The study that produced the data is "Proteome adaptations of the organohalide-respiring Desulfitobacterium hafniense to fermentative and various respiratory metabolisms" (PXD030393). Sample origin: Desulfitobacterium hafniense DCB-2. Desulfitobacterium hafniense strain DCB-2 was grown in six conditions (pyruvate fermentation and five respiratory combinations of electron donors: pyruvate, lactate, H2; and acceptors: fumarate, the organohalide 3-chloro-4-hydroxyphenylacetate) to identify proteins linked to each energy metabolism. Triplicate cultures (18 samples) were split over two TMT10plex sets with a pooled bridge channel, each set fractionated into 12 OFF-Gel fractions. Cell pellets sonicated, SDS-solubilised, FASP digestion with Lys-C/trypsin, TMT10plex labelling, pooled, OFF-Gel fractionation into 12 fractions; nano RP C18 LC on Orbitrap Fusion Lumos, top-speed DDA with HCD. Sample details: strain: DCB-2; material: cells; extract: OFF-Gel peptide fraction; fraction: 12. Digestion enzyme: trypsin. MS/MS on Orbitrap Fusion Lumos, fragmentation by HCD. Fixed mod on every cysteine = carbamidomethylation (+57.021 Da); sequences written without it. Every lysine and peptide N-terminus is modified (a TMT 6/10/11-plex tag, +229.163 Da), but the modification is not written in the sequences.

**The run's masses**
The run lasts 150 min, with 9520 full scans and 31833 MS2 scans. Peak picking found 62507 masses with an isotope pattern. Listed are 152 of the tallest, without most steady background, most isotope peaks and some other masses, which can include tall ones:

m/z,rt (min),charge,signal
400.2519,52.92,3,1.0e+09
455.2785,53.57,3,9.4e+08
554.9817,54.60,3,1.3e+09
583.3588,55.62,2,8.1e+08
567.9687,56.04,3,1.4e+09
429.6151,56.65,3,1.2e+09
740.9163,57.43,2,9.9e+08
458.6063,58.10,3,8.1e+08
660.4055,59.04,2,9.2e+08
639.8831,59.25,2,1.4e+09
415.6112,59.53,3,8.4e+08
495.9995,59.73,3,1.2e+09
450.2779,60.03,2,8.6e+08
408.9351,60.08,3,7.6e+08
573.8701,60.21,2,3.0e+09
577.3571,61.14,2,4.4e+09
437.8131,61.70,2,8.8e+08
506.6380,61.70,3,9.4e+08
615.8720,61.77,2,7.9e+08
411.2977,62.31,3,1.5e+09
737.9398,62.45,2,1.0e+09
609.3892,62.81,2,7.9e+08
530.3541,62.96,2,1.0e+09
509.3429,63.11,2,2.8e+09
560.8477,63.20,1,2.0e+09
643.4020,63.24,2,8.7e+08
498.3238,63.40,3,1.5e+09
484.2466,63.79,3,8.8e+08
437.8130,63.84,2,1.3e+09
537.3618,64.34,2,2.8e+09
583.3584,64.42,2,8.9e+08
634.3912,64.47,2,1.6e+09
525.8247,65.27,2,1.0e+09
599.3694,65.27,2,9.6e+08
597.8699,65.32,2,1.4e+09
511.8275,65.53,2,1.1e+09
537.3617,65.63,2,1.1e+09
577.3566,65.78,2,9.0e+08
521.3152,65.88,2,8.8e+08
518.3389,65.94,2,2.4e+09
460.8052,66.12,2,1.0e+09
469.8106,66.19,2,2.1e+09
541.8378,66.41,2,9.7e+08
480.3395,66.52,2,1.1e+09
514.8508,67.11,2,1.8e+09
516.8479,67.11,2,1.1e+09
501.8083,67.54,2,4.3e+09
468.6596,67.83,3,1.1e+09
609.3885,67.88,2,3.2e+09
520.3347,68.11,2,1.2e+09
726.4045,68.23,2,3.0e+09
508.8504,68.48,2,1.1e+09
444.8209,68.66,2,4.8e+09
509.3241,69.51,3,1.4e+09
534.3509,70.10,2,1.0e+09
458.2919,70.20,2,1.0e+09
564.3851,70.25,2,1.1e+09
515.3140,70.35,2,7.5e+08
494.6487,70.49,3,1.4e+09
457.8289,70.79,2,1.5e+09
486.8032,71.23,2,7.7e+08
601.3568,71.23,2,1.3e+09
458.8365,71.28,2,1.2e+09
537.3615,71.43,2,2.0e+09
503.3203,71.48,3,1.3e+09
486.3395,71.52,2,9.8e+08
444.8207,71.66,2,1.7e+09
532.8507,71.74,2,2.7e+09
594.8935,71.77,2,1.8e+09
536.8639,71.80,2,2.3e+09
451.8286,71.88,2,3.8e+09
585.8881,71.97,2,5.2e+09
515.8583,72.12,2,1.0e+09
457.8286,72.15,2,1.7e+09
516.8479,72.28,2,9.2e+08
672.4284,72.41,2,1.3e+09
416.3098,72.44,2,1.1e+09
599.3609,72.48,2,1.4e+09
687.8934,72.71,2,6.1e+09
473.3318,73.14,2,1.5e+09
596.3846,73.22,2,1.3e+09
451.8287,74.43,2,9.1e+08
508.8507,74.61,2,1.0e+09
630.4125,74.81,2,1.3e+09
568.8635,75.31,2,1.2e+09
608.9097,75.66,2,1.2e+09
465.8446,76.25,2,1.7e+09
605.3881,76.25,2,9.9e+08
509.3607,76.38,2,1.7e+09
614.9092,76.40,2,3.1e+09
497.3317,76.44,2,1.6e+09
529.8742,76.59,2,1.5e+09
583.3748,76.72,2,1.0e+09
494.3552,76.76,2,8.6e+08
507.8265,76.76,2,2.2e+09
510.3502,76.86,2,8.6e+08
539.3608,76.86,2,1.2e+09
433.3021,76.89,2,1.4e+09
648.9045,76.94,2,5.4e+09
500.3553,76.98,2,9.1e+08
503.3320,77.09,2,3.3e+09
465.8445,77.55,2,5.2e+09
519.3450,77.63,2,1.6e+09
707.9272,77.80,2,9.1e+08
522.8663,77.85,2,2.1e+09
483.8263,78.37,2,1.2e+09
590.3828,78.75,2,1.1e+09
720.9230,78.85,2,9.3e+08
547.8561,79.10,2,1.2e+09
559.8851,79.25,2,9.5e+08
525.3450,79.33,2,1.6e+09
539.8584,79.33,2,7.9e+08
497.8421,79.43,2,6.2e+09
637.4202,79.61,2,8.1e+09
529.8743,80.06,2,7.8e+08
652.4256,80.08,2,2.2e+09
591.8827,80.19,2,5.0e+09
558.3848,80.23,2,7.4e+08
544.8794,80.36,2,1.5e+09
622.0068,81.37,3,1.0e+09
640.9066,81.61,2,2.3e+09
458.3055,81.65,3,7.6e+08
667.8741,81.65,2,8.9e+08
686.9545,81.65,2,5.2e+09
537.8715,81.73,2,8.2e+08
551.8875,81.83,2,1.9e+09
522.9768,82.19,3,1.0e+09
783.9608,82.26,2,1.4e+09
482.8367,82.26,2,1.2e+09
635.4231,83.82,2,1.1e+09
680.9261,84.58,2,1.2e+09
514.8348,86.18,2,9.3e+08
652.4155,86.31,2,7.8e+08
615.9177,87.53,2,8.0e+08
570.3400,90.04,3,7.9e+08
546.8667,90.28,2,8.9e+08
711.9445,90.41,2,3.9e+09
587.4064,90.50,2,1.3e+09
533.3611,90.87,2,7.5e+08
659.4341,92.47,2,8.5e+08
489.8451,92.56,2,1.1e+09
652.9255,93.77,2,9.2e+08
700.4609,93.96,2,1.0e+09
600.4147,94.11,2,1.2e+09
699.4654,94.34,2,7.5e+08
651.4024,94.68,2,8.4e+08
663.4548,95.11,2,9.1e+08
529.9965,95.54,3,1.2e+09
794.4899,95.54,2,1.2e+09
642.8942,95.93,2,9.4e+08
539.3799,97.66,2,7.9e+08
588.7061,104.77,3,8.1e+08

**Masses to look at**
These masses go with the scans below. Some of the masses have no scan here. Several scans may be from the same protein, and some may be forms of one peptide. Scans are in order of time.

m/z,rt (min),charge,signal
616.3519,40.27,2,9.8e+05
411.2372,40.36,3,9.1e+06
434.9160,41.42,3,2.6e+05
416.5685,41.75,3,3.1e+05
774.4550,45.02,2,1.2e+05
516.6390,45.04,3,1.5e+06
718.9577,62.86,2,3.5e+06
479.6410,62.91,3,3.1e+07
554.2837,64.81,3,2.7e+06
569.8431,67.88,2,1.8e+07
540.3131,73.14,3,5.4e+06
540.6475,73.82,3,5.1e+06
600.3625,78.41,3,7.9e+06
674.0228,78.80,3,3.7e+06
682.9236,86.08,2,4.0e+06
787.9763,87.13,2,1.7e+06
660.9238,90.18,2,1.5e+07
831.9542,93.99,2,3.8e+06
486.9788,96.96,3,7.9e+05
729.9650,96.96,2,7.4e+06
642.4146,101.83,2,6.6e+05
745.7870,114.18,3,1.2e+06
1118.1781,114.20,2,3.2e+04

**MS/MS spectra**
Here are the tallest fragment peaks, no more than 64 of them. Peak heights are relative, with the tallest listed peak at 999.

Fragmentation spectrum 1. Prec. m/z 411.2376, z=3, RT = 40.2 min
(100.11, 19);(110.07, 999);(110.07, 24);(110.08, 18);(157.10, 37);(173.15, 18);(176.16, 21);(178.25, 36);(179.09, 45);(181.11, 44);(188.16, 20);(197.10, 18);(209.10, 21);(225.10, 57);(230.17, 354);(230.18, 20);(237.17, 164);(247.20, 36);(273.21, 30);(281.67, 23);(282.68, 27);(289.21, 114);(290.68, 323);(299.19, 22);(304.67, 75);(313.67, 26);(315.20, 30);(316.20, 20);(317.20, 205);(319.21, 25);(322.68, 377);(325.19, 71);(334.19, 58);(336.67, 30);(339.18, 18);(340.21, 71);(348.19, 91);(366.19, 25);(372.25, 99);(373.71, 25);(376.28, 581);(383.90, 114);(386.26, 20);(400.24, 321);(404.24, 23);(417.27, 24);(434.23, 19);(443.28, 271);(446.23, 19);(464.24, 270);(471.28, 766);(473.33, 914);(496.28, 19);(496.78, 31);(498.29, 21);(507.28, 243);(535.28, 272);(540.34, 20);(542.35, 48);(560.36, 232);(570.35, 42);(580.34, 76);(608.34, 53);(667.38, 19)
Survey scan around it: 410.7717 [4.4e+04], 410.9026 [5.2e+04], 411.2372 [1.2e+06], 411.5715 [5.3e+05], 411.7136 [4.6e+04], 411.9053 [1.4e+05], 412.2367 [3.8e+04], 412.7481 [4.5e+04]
Proposed peptide: SM(+15.99)AHSPK - 0.99
What each peak is:
110.07,immonium H
473.33,y2
471.28,b3-CH4SO
376.28,y1
230.17,cleaved tag
400.24,b2-CH4SO
535.28,b3
464.24,b2
507.28,a3
560.36,y3
317.20,b1
237.17,y2(2+)
289.21,a1
340.21,y4-H2O(2+)
225.10,int(HS)
608.34,b4-CH4SO
542.35,y3-H2O
181.11,int(AH-CO)
336.67,b4(2+)
209.10,int(AH)
446.23,b2-H2O
197.10,int(HS-CO)

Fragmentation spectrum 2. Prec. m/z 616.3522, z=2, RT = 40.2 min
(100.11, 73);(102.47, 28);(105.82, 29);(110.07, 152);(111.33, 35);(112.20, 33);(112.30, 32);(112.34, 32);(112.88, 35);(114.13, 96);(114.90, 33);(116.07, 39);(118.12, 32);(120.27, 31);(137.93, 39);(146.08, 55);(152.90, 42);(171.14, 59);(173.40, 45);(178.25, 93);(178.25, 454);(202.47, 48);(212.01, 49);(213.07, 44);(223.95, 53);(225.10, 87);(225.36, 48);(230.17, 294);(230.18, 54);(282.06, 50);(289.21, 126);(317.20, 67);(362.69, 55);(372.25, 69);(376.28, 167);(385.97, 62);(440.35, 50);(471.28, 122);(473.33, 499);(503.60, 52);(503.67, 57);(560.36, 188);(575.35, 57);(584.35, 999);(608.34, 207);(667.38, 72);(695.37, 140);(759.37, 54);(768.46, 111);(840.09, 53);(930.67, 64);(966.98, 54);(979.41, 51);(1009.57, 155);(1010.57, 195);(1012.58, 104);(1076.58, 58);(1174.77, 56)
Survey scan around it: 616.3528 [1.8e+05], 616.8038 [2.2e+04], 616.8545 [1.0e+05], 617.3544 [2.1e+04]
The same neutral mass as scan 1, in a different charge state and at about the same time. The peaks in common include that scan's b1, y1, y2 and y3.
Proposed peptide: SM(+15.99)AHSPK - 0.99
What each peak is:
584.35,precursor-CH4SO(2+)
473.33,y2
230.17,cleaved tag
608.34,b4-CH4SO
560.36,y3
376.28,y1
110.07,immonium H
695.37,b5-CH4SO
289.21,a1
471.28,b3-CH4SO
768.46,y5
317.20,b1
759.37,b5

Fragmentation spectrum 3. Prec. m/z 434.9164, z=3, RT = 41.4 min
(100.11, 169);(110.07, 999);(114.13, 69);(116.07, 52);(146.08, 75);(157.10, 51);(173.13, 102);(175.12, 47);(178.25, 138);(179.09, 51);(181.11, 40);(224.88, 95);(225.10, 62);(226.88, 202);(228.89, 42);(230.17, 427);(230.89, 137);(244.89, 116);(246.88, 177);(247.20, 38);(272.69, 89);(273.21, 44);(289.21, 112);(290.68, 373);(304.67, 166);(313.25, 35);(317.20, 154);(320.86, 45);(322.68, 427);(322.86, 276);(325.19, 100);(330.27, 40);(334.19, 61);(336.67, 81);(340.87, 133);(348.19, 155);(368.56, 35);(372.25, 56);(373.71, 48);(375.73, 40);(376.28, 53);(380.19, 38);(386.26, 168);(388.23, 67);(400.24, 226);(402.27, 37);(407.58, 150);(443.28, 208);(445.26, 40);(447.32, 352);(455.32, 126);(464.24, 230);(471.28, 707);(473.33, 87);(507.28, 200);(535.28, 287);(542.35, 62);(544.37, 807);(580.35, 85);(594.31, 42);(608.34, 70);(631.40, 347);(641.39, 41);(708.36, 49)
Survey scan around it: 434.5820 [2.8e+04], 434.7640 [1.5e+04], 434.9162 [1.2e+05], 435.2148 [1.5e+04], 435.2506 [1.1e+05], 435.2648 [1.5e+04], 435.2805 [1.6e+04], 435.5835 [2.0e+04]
Relative to scan 1, the neutral mass is about 71.04 Da heavier. Shared peaks include scan 1's b1, b2, b3 and b4(2+). Moved by the same mass, divided by the ion's charge: scan 1's y1 to 447.32 (y2 here), y2 to 544.37 (y3 here), y2(2+) to 272.69 (y3(2+) here), y3 to 631.40 (y4 here).
Proposed peptide: SM(+15.99)AHSPKA - 0.99
What each peak is:
110.07,immonium H
544.37,y3
471.28,b3-CH4SO
230.17,cleaved tag
447.32,y2
631.40,y4
535.28,b3
464.24,b2
400.24,b2-CH4SO
507.28,a3
317.20,b1
289.21,a1
272.69,y3(2+)
336.67,b4(2+)
608.34,b4-CH4SO
542.35,int(SPK)
375.73,y5-H2O(2+)
380.19,b5(2+)

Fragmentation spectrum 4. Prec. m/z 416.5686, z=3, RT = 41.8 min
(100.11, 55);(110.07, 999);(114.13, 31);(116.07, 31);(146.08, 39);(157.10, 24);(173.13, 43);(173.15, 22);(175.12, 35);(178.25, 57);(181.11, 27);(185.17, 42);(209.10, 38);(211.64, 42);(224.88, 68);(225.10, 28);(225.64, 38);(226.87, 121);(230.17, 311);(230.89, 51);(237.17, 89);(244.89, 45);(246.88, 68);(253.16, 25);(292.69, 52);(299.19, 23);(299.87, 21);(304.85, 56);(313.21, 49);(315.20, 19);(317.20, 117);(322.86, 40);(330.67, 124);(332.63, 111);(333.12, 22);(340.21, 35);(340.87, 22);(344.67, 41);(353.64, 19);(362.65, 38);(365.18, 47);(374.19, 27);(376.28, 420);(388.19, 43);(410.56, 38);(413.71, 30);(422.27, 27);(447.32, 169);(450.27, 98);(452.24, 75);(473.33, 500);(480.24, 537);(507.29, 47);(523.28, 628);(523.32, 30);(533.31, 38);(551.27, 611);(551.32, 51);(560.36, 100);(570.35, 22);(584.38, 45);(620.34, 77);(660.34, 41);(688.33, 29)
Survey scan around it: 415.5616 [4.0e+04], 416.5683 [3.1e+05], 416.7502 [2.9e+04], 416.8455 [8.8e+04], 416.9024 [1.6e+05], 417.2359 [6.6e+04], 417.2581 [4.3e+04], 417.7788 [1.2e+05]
Compared with scan 1, this peptide measures about 15.99 Da heavier. Recurring here: that scan's b1, y1, y2, y2(2+) and y3. Shifted by that mass, divided by the ion's charge: that scan's b2 to 480.24, b3 to 551.27, b4(2+) to 344.67.
Proposed peptide: SM(+31.99)AHSPK - 0.90
What each peak is:
110.07,immonium H
523.28,a3
551.27,b3
480.24,b2
473.33,y2
376.28,y1
230.17,cleaved tag
317.20,b1
560.36,y3
237.17,y2(2+)
452.24,a2
388.19,b5(2+)
344.67,b4(2+)
660.34,a4
410.56,precursor-H2O(3+)
209.10,int(AH)
340.21,y4-H2O(2+)
688.33,b4
225.10,int(HS)
181.11,int(AH-CO)

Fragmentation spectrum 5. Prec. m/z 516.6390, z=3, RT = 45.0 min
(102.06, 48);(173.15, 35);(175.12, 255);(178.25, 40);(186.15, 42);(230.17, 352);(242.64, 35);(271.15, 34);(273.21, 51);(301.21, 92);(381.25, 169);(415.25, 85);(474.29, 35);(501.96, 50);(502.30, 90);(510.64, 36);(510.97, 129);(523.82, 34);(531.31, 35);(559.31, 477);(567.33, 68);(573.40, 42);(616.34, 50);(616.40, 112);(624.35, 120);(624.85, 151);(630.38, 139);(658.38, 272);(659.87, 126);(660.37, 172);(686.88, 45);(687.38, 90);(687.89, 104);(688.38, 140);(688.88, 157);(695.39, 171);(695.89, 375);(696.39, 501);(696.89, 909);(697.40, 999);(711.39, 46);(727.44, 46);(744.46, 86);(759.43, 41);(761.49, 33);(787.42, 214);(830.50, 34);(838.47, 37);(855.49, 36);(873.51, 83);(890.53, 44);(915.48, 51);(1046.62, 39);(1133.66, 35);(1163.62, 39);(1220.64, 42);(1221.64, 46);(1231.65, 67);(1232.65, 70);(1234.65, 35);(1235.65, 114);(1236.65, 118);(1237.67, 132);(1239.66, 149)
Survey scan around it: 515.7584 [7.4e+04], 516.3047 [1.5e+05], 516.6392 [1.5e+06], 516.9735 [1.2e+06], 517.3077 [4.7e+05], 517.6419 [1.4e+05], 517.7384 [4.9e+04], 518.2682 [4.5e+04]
Proposed peptide: ANSGVEQTKR - 0.99
What each peak is:
559.31,b4
230.17,cleaved tag
658.38,b5
175.12,y1
787.42,b6
381.25,y4(2+)
624.85,y9(2+)+i
630.38,a5
510.97,precursor-NH3(3+)
624.35,y9(2+)
616.40,y3-NH3
301.21,b1
744.46,y4-NH3
415.25,b2
873.51,y5-NH3
567.33,y8(2+)
915.48,b7
273.21,a1
102.06,immonium E
890.53,y5
759.43,a6
1046.62,y7
510.64,precursor-H2O(3+)
1133.66,y8
531.31,a4
474.29,a3
523.82,y7(2+)
761.49,y4

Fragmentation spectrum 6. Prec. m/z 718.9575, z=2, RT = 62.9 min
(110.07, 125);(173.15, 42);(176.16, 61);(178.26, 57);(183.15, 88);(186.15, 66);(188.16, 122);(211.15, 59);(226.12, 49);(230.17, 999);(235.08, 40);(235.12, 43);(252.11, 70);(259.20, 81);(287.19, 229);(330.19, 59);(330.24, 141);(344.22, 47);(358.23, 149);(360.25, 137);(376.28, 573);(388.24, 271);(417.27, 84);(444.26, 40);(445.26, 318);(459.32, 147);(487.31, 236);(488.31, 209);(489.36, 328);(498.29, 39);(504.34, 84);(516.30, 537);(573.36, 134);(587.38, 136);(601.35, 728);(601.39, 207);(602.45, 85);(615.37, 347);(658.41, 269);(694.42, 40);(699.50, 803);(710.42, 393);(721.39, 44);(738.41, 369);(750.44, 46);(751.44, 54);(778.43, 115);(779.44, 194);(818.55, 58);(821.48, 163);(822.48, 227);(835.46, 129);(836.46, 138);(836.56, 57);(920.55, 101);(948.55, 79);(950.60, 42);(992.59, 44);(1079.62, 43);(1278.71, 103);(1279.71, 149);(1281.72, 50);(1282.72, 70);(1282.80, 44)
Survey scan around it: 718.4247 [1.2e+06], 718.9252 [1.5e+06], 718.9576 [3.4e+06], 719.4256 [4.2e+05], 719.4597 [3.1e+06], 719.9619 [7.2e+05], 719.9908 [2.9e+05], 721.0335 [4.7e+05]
Proposed peptide: GTVNHPILK - 0.99
What each peak is:
230.17,cleaved tag
699.50,y4
601.35,b4
376.28,y1
710.42,a5
738.41,b5
489.36,y2
388.24,b2
487.31,b3
287.19,b1
459.32,a3
360.25,a2
573.36,a4
110.07,immonium H
920.55,a7
183.15,int(PI-CO)
602.45,y3
259.20,a1
948.55,b7
252.11,int(NH)
211.15,int(PI)
836.56,y5
721.39,b5-NH3
235.12,int(HP)
950.60,y6

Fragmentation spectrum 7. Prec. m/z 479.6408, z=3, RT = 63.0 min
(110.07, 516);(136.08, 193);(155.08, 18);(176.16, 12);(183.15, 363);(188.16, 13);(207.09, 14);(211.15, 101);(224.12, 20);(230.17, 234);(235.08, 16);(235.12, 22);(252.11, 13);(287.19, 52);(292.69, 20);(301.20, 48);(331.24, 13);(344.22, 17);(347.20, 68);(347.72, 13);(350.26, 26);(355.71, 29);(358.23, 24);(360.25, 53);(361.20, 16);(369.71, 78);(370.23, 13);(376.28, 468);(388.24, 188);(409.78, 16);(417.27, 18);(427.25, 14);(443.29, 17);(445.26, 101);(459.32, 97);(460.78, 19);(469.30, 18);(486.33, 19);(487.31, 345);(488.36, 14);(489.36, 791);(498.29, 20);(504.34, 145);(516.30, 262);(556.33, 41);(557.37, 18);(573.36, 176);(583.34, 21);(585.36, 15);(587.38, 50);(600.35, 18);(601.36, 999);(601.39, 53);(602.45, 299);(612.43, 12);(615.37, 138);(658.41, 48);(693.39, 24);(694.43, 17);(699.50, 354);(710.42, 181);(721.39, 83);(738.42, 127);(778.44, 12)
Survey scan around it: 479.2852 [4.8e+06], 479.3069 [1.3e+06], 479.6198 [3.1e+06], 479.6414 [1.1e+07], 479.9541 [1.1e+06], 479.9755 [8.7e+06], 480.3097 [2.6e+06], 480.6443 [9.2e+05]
Same neutral mass as scan 6, in a different charge state and at about the same time. The peaks in common include scan 6's b2, b3, b4, b5, y1, y2, y3 and y4.
Proposed peptide: GTVNHPILK - 0.99
What each peak is:
601.36,b4
489.36,y2
110.07,immonium H
376.28,y1
183.15,int(PI-CO)
699.50,y4
487.31,b3
602.45,y3
230.17,cleaved tag
388.24,b2
710.42,a5
573.36,a4
738.42,b5
211.15,int(PI)
459.32,a3
721.39,b5-NH3
369.71,b5(2+)
360.25,a2
287.19,b1
350.26,y4(2+)
235.12,int(HP)
583.34,b4-H2O
224.12,int(NH-CO)
469.30,b3-H2O
361.20,b5-NH3(2+)
370.23,b2-H2O
252.11,int(NH)

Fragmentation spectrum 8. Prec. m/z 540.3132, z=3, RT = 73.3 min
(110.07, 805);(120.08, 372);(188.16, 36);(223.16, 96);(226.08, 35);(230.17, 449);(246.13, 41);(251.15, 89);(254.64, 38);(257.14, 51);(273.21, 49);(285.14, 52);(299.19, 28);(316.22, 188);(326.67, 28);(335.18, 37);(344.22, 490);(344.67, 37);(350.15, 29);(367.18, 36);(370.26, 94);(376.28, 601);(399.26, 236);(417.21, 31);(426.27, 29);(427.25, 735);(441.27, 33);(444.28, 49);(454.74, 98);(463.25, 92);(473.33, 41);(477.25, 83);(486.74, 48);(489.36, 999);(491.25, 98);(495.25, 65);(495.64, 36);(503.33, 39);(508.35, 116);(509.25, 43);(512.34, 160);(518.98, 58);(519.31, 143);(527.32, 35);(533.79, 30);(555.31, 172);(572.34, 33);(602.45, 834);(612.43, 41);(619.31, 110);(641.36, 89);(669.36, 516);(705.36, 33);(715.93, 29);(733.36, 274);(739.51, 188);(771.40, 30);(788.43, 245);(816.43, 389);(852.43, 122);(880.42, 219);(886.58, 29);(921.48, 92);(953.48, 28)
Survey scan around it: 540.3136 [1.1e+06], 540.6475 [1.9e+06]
Proposed peptide: NM(+15.99)QNFHLLK - 0.99
What each peak is:
489.36,y2
602.45,y3
110.07,immonium H
427.25,b2-CH4SO
376.28,y1
669.36,b4-CH4SO
344.22,b1
230.17,cleaved tag
816.43,b5-CH4SO
120.08,immonium F
733.36,b4
880.42,b5
316.22,a1
739.51,y4
555.31,b3-CH4SO
852.43,a5
619.31,b3
491.25,b2
223.16,int(HL-CO)
370.26,y4(2+)
251.15,int(HL)
518.98,precursor-CH4SO(3+)
285.14,int(FH)
257.14,int(FH-CO)
509.25,b6(2+)
705.36,a4
886.58,y5
953.48,b6-CH4SO

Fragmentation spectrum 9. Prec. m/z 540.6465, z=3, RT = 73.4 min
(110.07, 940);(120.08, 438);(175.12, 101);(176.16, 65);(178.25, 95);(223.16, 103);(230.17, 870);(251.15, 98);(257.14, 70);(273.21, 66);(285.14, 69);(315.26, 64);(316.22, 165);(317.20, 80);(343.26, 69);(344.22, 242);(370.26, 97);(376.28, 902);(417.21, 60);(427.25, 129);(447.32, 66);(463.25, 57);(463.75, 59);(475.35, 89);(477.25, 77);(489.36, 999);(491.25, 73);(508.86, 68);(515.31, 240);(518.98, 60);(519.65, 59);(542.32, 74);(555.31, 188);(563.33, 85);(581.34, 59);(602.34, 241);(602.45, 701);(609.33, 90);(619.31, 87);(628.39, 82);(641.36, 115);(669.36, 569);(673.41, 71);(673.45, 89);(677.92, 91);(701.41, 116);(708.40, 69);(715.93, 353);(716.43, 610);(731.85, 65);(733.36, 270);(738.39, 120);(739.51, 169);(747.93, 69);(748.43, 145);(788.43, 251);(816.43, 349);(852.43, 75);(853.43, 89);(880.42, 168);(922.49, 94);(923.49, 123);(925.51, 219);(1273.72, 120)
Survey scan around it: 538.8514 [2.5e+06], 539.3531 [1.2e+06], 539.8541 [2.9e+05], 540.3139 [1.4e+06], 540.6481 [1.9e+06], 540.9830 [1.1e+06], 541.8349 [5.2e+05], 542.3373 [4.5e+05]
Proposed peptide: NM(+15.99)QNFHLLK via the M+1 peak - 0.99
What each peak is:
489.36,y2
110.07,immonium H
376.28,y1
230.17,cleaved tag
602.45,y3
669.36,b4-CH4SO
120.08,immonium F
816.43,b5-CH4SO
733.36,b4
344.22,b1
555.31,b3-CH4SO
739.51,y4
880.42,b5
316.22,a1
427.25,b2-CH4SO
223.16,int(HL-CO)
251.15,int(HL)
370.26,y4(2+)
853.43,a5+i
619.31,b3
852.43,a5
491.25,b2
257.14,int(FH-CO)
285.14,int(FH)
518.98,precursor-CH4SO(3+)

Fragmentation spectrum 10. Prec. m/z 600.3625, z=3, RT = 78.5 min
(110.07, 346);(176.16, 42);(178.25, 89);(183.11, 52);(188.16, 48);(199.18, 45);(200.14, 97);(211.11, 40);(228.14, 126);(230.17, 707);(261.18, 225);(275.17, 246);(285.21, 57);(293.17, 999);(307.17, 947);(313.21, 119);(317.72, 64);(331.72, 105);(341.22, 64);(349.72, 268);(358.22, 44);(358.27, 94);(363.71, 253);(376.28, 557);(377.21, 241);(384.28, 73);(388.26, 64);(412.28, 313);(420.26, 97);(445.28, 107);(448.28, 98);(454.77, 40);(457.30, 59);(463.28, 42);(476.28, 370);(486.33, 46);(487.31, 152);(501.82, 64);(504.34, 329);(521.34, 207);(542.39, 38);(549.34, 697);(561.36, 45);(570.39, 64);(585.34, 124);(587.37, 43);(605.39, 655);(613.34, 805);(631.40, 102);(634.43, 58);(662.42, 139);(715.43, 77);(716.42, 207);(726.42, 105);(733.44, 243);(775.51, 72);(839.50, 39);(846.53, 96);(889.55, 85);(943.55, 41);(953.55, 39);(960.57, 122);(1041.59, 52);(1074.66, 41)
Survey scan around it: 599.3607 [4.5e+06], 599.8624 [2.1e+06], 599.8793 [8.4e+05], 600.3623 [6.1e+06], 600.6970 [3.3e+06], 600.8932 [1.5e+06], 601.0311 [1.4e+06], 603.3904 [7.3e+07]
Proposed peptide: M(+15.99)VHILNLQTQK - 0.99
What each peak is:
307.17,b3(2+)
613.34,b3
230.17,cleaved tag
549.34,b3-CH4SO
605.39,y3
376.28,y1
476.28,b2
110.07,immonium H
504.34,y2
412.28,b2-CH4SO
363.71,b4(2+)
733.44,y4
377.21,b1
716.42,y4-NH3
487.31,y2-NH3
662.42,b4-CH4SO
228.14,int(LN)
585.34,a3
960.57,y6
726.42,b4
448.28,a2
420.26,b5(2+)
200.14,int(LN-CO)
846.53,y5
358.27,y1-H2O
889.55,b6-CH4SO
715.43,y4-H2O
775.51,b5-CH4SO
341.22,int(ILN)
486.33,y2-H2O
358.22,y4-H2O(2+)
587.37,y3-H2O
943.55,y6-NH3
839.50,b5
953.55,b6

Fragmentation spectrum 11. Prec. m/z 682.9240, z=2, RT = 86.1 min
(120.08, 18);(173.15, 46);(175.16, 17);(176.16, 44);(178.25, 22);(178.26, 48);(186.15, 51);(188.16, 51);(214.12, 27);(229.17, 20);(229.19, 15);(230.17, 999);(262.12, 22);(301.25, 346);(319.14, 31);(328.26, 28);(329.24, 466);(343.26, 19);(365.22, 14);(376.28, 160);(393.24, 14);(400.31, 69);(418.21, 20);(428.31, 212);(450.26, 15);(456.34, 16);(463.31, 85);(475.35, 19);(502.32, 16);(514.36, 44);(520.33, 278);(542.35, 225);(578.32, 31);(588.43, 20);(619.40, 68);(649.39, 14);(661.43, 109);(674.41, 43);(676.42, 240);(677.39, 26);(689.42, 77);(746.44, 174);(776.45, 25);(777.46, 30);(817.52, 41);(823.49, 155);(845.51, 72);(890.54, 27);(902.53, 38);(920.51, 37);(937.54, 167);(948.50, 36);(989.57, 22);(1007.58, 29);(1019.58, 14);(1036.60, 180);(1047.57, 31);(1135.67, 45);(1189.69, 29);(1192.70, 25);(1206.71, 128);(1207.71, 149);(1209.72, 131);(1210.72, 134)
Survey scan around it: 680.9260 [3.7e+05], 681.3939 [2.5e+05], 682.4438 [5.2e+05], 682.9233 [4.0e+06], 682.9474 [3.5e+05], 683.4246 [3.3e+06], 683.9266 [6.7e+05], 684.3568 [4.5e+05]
Proposed peptide: VVNFGVGSK - 0.99
What each peak is:
230.17,cleaved tag
329.24,b1
301.25,a1
520.33,y3
676.42,y5
542.35,b3
428.31,b2
1036.60,y8
746.44,b5
937.54,y7
376.28,y1
823.49,y6
661.43,a4
463.31,y2
689.42,b4
845.51,b6
400.31,a2
619.40,y4
514.36,a3
674.41,precursor-NH3(2+)
817.52,a6
902.53,b7
920.51,y7-NH3
319.14,int(NFG)
214.12,int(VN)
989.57,b8
262.12,int(NF)
418.21,int(VNFG)
120.08,immonium F
502.32,y3-H2O
1019.58,y8-NH3

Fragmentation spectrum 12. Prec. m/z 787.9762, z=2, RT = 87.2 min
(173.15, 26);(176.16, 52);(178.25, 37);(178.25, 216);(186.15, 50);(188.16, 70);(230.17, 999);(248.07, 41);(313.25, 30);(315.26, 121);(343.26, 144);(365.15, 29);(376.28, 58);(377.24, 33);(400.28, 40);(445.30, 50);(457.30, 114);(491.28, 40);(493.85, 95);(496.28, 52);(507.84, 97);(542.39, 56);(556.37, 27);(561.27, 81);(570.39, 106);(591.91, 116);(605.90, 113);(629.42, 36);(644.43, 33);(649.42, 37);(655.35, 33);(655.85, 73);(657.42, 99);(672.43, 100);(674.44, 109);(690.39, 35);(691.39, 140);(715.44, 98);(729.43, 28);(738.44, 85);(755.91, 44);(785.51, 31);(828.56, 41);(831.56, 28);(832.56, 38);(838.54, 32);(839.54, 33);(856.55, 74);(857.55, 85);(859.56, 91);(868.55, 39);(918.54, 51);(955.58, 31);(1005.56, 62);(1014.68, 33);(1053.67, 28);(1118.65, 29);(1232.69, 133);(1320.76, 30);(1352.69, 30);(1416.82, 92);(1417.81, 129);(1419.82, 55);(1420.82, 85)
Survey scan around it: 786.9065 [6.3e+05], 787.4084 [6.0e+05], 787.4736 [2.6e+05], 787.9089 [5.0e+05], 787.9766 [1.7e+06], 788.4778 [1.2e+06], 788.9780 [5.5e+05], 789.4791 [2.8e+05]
Proposed peptide: IGGLSKPVSCV - 0.99
What each peak is:
230.17,cleaved tag
343.26,b1
1232.69,y10
315.26,a1
457.30,b3
605.90,b8(2+)
570.39,b4
657.42,b5
507.84,b6(2+)
561.27,y5
1005.56,y7
542.39,a4
918.54,y6
400.28,b2
649.42,b9(2+)
629.42,a5
1014.68,b6
365.15,y3
1118.65,y8
729.43,b10(2+)
556.37,b7(2+)

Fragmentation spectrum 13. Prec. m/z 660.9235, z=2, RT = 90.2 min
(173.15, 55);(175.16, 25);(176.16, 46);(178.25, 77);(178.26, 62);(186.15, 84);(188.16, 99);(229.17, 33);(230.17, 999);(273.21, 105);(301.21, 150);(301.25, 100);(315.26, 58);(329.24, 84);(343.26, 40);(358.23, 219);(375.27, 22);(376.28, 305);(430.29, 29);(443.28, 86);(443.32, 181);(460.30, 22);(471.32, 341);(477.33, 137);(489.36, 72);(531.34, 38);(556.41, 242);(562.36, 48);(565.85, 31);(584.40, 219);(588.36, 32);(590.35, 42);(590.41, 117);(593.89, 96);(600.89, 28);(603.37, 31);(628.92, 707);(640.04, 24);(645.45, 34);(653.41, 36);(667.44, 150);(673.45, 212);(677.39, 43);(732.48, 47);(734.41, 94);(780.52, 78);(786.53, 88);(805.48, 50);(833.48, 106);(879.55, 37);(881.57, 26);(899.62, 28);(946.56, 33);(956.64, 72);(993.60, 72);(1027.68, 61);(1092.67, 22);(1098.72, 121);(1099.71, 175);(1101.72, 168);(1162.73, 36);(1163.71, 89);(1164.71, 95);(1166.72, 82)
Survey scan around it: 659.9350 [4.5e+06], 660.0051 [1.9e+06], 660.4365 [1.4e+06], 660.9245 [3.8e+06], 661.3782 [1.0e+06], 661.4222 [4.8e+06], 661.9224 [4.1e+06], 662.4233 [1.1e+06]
Proposed peptide: AGLIM(+15.99)LTK - 0.99
What each peak is:
230.17,cleaved tag
628.92,precursor-CH4SO(2+)
471.32,b3
376.28,y1
556.41,a4
358.23,b2
584.40,b4
673.45,y4-CH4SO
443.32,a3
667.44,b5-CH4SO
301.21,b1
477.33,y2
590.41,y3
273.21,a1
786.53,y5-CH4SO
780.52,b6-CH4SO
956.64,y7-CH4SO
899.62,y6-CH4SO
881.57,b7-CH4SO
460.30,y2-NH3

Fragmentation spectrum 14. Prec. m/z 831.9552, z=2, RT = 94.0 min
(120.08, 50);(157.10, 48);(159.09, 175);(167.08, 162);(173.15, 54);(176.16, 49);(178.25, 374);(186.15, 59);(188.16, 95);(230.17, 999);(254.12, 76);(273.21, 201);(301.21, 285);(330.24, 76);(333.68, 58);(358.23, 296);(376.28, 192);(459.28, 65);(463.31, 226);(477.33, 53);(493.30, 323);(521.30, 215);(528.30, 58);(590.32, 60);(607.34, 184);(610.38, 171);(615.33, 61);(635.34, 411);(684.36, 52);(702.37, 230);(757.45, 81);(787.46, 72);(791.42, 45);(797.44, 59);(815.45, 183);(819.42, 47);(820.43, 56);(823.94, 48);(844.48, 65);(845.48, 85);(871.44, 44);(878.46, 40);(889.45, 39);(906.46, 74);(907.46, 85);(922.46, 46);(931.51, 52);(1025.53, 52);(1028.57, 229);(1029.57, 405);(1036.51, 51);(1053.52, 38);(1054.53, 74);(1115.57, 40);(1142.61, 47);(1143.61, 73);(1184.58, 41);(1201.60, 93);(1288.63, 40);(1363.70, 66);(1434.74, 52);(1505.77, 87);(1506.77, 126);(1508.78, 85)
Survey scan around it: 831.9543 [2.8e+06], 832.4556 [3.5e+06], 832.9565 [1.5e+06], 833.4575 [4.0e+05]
Proposed peptide: AGYNPSSFFSK - 0.99
What each peak is:
230.17,cleaved tag
635.34,b4
493.30,a3
358.23,b2
301.21,b1
1028.57,y7
463.31,y2
521.30,b3
273.21,a1
376.28,y1
607.34,a4
610.38,y3
907.46,b7+i
757.45,y4
330.24,a2
906.46,b7
844.48,y5
931.51,y6
1025.53,a8
120.08,immonium F
1142.61,y8
819.42,b6
791.42,a6
878.46,a7
1053.52,b8

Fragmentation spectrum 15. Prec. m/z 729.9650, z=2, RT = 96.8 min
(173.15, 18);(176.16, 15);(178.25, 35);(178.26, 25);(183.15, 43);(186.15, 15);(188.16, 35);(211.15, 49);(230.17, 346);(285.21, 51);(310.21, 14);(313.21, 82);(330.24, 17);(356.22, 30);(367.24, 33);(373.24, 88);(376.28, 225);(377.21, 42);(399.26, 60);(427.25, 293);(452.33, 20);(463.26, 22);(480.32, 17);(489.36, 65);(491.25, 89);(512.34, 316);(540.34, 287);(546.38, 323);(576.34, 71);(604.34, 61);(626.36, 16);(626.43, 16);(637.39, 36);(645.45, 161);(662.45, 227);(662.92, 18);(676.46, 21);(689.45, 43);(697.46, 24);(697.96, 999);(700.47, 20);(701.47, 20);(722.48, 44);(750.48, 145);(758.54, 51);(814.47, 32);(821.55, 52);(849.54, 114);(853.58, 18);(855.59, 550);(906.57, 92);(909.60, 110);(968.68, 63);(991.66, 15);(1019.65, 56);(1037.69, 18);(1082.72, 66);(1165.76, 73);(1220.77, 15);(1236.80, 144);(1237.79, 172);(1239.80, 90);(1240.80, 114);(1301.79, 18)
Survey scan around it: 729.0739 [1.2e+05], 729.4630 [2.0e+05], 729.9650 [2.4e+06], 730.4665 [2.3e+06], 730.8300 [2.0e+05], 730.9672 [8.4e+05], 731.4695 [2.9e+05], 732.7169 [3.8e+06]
Proposed peptide: M(+15.99)NLPLVGLK - 0.99
What each peak is:
697.96,precursor-CH4SO(2+)
855.59,y6
230.17,cleaved tag
546.38,y3
427.25,b2-CH4SO
540.34,b3-CH4SO
376.28,y1
645.45,y4
750.48,b5-CH4SO
849.54,b6-CH4SO
906.57,b7-CH4SO
491.25,b2
576.34,a3
1082.72,y8
489.36,y2
968.68,y7
604.34,b3
1019.65,b8-CH4SO
758.54,y5
377.21,b1
637.39,b4-CH4SO
367.24,int(PLVG)
814.47,b5
463.26,a2
480.32,int(PLVGL)
310.21,int(PLV)

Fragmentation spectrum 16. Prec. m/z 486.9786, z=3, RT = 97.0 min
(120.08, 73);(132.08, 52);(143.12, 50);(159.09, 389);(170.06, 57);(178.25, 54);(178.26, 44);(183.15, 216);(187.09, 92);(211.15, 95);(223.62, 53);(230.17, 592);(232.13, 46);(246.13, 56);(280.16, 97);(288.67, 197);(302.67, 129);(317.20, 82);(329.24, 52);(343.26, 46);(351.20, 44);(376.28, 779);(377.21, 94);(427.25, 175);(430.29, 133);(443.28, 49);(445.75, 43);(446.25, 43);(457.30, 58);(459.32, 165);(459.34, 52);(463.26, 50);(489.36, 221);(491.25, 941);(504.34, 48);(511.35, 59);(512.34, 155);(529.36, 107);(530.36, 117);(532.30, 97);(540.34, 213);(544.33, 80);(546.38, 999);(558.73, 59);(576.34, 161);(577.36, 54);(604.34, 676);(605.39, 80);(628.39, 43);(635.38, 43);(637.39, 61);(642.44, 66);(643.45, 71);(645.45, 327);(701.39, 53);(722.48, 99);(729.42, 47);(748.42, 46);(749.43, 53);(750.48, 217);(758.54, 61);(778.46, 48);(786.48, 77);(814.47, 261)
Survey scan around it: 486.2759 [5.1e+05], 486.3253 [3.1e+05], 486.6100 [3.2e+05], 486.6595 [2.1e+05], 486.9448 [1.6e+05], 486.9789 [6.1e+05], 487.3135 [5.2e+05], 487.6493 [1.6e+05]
The same neutral mass as scan 15, in a different charge state and at about the same time. Shared peaks include scan 15's b2, b3, b5, y1, y2, y3, y4 and y5.
Proposed peptide: M(+15.99)NLPLVGLK - 0.99
What each peak is:
546.38,y3
491.25,b2
376.28,y1
604.34,b3
230.17,cleaved tag
645.45,y4
814.47,b5
489.36,y2
750.48,b5-CH4SO
183.15,int(LP-CO)
540.34,b3-CH4SO
427.25,b2-CH4SO
576.34,a3
529.36,y3-NH3
211.15,int(LP)
377.21,b1
786.48,a5
637.39,b4-CH4SO
758.54,y5
701.39,b4
463.26,a2

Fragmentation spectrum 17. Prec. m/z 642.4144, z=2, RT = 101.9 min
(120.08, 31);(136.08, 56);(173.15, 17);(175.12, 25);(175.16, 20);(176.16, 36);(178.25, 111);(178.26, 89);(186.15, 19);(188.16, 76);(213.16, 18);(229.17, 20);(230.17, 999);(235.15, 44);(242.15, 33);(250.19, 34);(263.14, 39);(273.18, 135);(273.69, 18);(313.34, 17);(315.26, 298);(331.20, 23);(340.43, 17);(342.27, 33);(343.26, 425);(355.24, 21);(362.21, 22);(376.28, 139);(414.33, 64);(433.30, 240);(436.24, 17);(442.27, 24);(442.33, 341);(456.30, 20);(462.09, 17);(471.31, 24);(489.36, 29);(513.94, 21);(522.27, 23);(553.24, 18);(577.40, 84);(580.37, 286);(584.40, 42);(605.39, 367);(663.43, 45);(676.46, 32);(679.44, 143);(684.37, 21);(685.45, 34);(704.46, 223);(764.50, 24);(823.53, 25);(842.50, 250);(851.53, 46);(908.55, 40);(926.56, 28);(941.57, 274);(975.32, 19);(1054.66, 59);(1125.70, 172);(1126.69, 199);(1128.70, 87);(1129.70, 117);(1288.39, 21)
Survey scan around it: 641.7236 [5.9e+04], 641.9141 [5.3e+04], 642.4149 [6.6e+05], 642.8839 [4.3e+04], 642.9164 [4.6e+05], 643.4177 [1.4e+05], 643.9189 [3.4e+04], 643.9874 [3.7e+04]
Proposed peptide: IVYVFGK - 0.99
What each peak is:
230.17,cleaved tag
343.26,b1
605.39,b3
442.33,b2
315.26,a1
580.37,y3
941.57,y6
842.50,y5
433.30,y2
704.46,b4
679.44,y4
376.28,y1
577.40,a3
414.33,a2
136.08,immonium Y
851.53,b5
235.15,int(VY-CO)
908.55,b6
263.14,int(VY)
676.46,a4
120.08,immonium F
823.53,a5
362.21,int(VYV)
Apparently also in the isolation window: IAGITNTM(+15.99)LVSSLK/3 at m/z 641.39, with b3 471.31, y2 489.36, b4 584.40, y4 663.43, b5 685.45

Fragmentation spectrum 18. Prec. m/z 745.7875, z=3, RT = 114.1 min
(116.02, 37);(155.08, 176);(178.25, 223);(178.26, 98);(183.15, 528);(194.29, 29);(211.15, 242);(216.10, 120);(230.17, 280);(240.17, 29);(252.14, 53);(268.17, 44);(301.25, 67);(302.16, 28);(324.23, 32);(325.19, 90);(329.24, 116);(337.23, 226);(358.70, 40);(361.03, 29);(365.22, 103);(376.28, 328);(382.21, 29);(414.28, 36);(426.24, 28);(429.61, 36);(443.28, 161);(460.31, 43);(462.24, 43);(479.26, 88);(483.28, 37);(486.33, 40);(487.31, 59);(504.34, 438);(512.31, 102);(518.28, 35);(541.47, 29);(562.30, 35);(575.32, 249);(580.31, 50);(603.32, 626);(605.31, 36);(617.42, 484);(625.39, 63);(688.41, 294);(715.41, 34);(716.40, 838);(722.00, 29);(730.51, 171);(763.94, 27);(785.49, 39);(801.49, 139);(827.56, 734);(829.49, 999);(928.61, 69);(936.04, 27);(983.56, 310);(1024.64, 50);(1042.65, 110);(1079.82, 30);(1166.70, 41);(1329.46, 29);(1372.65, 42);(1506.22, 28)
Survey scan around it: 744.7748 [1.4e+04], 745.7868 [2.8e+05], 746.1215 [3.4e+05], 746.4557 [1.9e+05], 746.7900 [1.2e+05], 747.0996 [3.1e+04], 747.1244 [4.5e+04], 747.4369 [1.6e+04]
Proposed peptide: VNCILPGPINTPLLQK - 0.99
What each peak is:
829.49,b5
716.40,b4
827.56,y5
603.32,b3
183.15,int(LP-CO)
617.42,y3
504.34,y2
376.28,y1
983.56,b7
688.41,a4
230.17,cleaved tag
575.32,a3
211.15,int(LP)
155.08,int(PG)
730.51,y4
443.28,b2
801.49,a5
216.10,int(NT)
329.24,b1
1042.65,y7
365.22,int(LPGP)
325.19,int(PIN)
479.26,int(PGPIN)
928.61,y6
301.25,a1
487.31,y2-NH3
252.14,int(PGP)
1024.64,y7-H2O
580.31,int(PGPINT)
268.17,int(LPG)
486.33,y2-H2O
414.28,y5(2+)
324.23,int(ILP)
382.21,int(GPIN)
426.24,int(PINT)

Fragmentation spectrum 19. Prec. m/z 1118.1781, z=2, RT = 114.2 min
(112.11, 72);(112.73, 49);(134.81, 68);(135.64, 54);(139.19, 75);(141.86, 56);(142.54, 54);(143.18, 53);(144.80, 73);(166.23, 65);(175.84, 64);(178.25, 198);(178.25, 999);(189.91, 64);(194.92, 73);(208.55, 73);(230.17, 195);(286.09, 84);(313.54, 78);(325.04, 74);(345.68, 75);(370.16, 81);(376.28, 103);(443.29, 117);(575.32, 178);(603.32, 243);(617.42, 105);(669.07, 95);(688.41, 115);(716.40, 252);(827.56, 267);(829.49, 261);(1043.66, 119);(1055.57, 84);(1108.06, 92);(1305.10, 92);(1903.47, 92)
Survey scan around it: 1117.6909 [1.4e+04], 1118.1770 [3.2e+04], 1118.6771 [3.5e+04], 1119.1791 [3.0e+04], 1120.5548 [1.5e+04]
The same neutral mass as scan 18, in a different charge state and at about the same time. The peaks in common include that scan's b2, b3, b4, b5, y1, y3 and y5.
Proposed peptide: VNCILPGPINTPLLQK - 0.90
What each peak is:
827.56,y5
829.49,b5
716.40,b4
603.32,b3
230.17,cleaved tag
575.32,a3
443.29,b2
688.41,a4
617.42,y3
376.28,y1

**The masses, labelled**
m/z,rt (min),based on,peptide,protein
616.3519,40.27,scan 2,SM(+15.99)AHSPK,Phospho-2-dehydro-3-deoxyheptonate aldolase (B8G0Z6)
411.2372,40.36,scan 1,SM(+15.99)AHSPK,Phospho-2-dehydro-3-deoxyheptonate aldolase (B8G0Z6)
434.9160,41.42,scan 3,SM(+15.99)AHSPKA,Phospho-2-dehydro-3-deoxyheptonate aldolase (B8G0Z6)
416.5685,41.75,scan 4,SM(+31.99)AHSPK,Phospho-2-dehydro-3-deoxyheptonate aldolase (B8G0Z6)
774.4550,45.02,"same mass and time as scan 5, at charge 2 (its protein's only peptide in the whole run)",ANSGVEQTKR,cbiN (rests on one peptide)
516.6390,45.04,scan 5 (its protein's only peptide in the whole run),ANSGVEQTKR,cbiN (rests on one peptide)
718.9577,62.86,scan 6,GTVNHPILK,Nitrogen regulatory protein P-II (B8G0Y8)
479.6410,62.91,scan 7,GTVNHPILK,Nitrogen regulatory protein P-II (B8G0Y8)
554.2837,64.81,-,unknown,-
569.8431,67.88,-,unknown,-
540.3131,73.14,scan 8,NM(+15.99)QNFHLLK,Phospho-2-dehydro-3-deoxyheptonate aldolase (B8G0Z6)
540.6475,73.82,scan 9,NM(+15.99)QNFHLLK via the M+1 peak,Phospho-2-dehydro-3-deoxyheptonate aldolase (B8G0Z6)
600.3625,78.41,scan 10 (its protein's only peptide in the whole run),M(+15.99)VHILNLQTQK,Secondary thiamine-phosphate synthase enzyme (B8FVB3) (rests on one peptide)
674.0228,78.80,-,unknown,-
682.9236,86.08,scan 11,VVNFGVGSK,Nitrogen regulatory protein P-II (B8G0Y8)
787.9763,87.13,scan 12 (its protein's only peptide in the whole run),IGGLSKPVSCV,"Sulfur relay protein, TusE/DsrC/DsvC family (B8FX30) (rests on one peptide)"
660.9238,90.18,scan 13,AGLIM(+15.99)LTK,Short-chain dehydrogenase/reductase SDR (B8FU91)
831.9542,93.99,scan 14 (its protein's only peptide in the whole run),AGYNPSSFFSK,"Phosphonate ABC transporter, periplasmic phosphonate-binding protein (B8G174) (rests on one peptide)"
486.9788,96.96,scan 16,M(+15.99)NLPLVGLK,Phospho-2-dehydro-3-deoxyheptonate aldolase (B8G0Z6)
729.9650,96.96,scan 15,M(+15.99)NLPLVGLK,Phospho-2-dehydro-3-deoxyheptonate aldolase (B8G0Z6)
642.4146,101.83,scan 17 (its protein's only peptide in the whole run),IVYVFGK,Uncharacterized protein (B8FNW9) (rests on one peptide)
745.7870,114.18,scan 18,VNCILPGPINTPLLQK,Short-chain dehydrogenase/reductase SDR (B8FU91)
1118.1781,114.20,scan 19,VNCILPGPINTPLLQK,Short-chain dehydrogenase/reductase SDR (B8FU91)

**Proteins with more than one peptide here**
- Scans 1, 2, 3, 4, 8, 9, 15 and 16: 4 peptides of Phospho-2-dehydro-3-deoxyheptonate aldolase (Dhaf_1152, B8G0Z6). These scans cover residues 1-9, 119-127 and 268-275 of its 275 residues.
- Scans 6, 7 and 11: 2 peptides of Nitrogen regulatory protein P-II (Dhaf_1144, B8G0Y8). These scans cover residues 16-24 and 44-52 of its 221 residues.
- Scans 13, 18 and 19: 2 peptides of Short-chain dehydrogenase/reductase SDR (Dhaf_2477, B8FU91). These scans cover residues 141-148 and 161-176 of its 236 residues.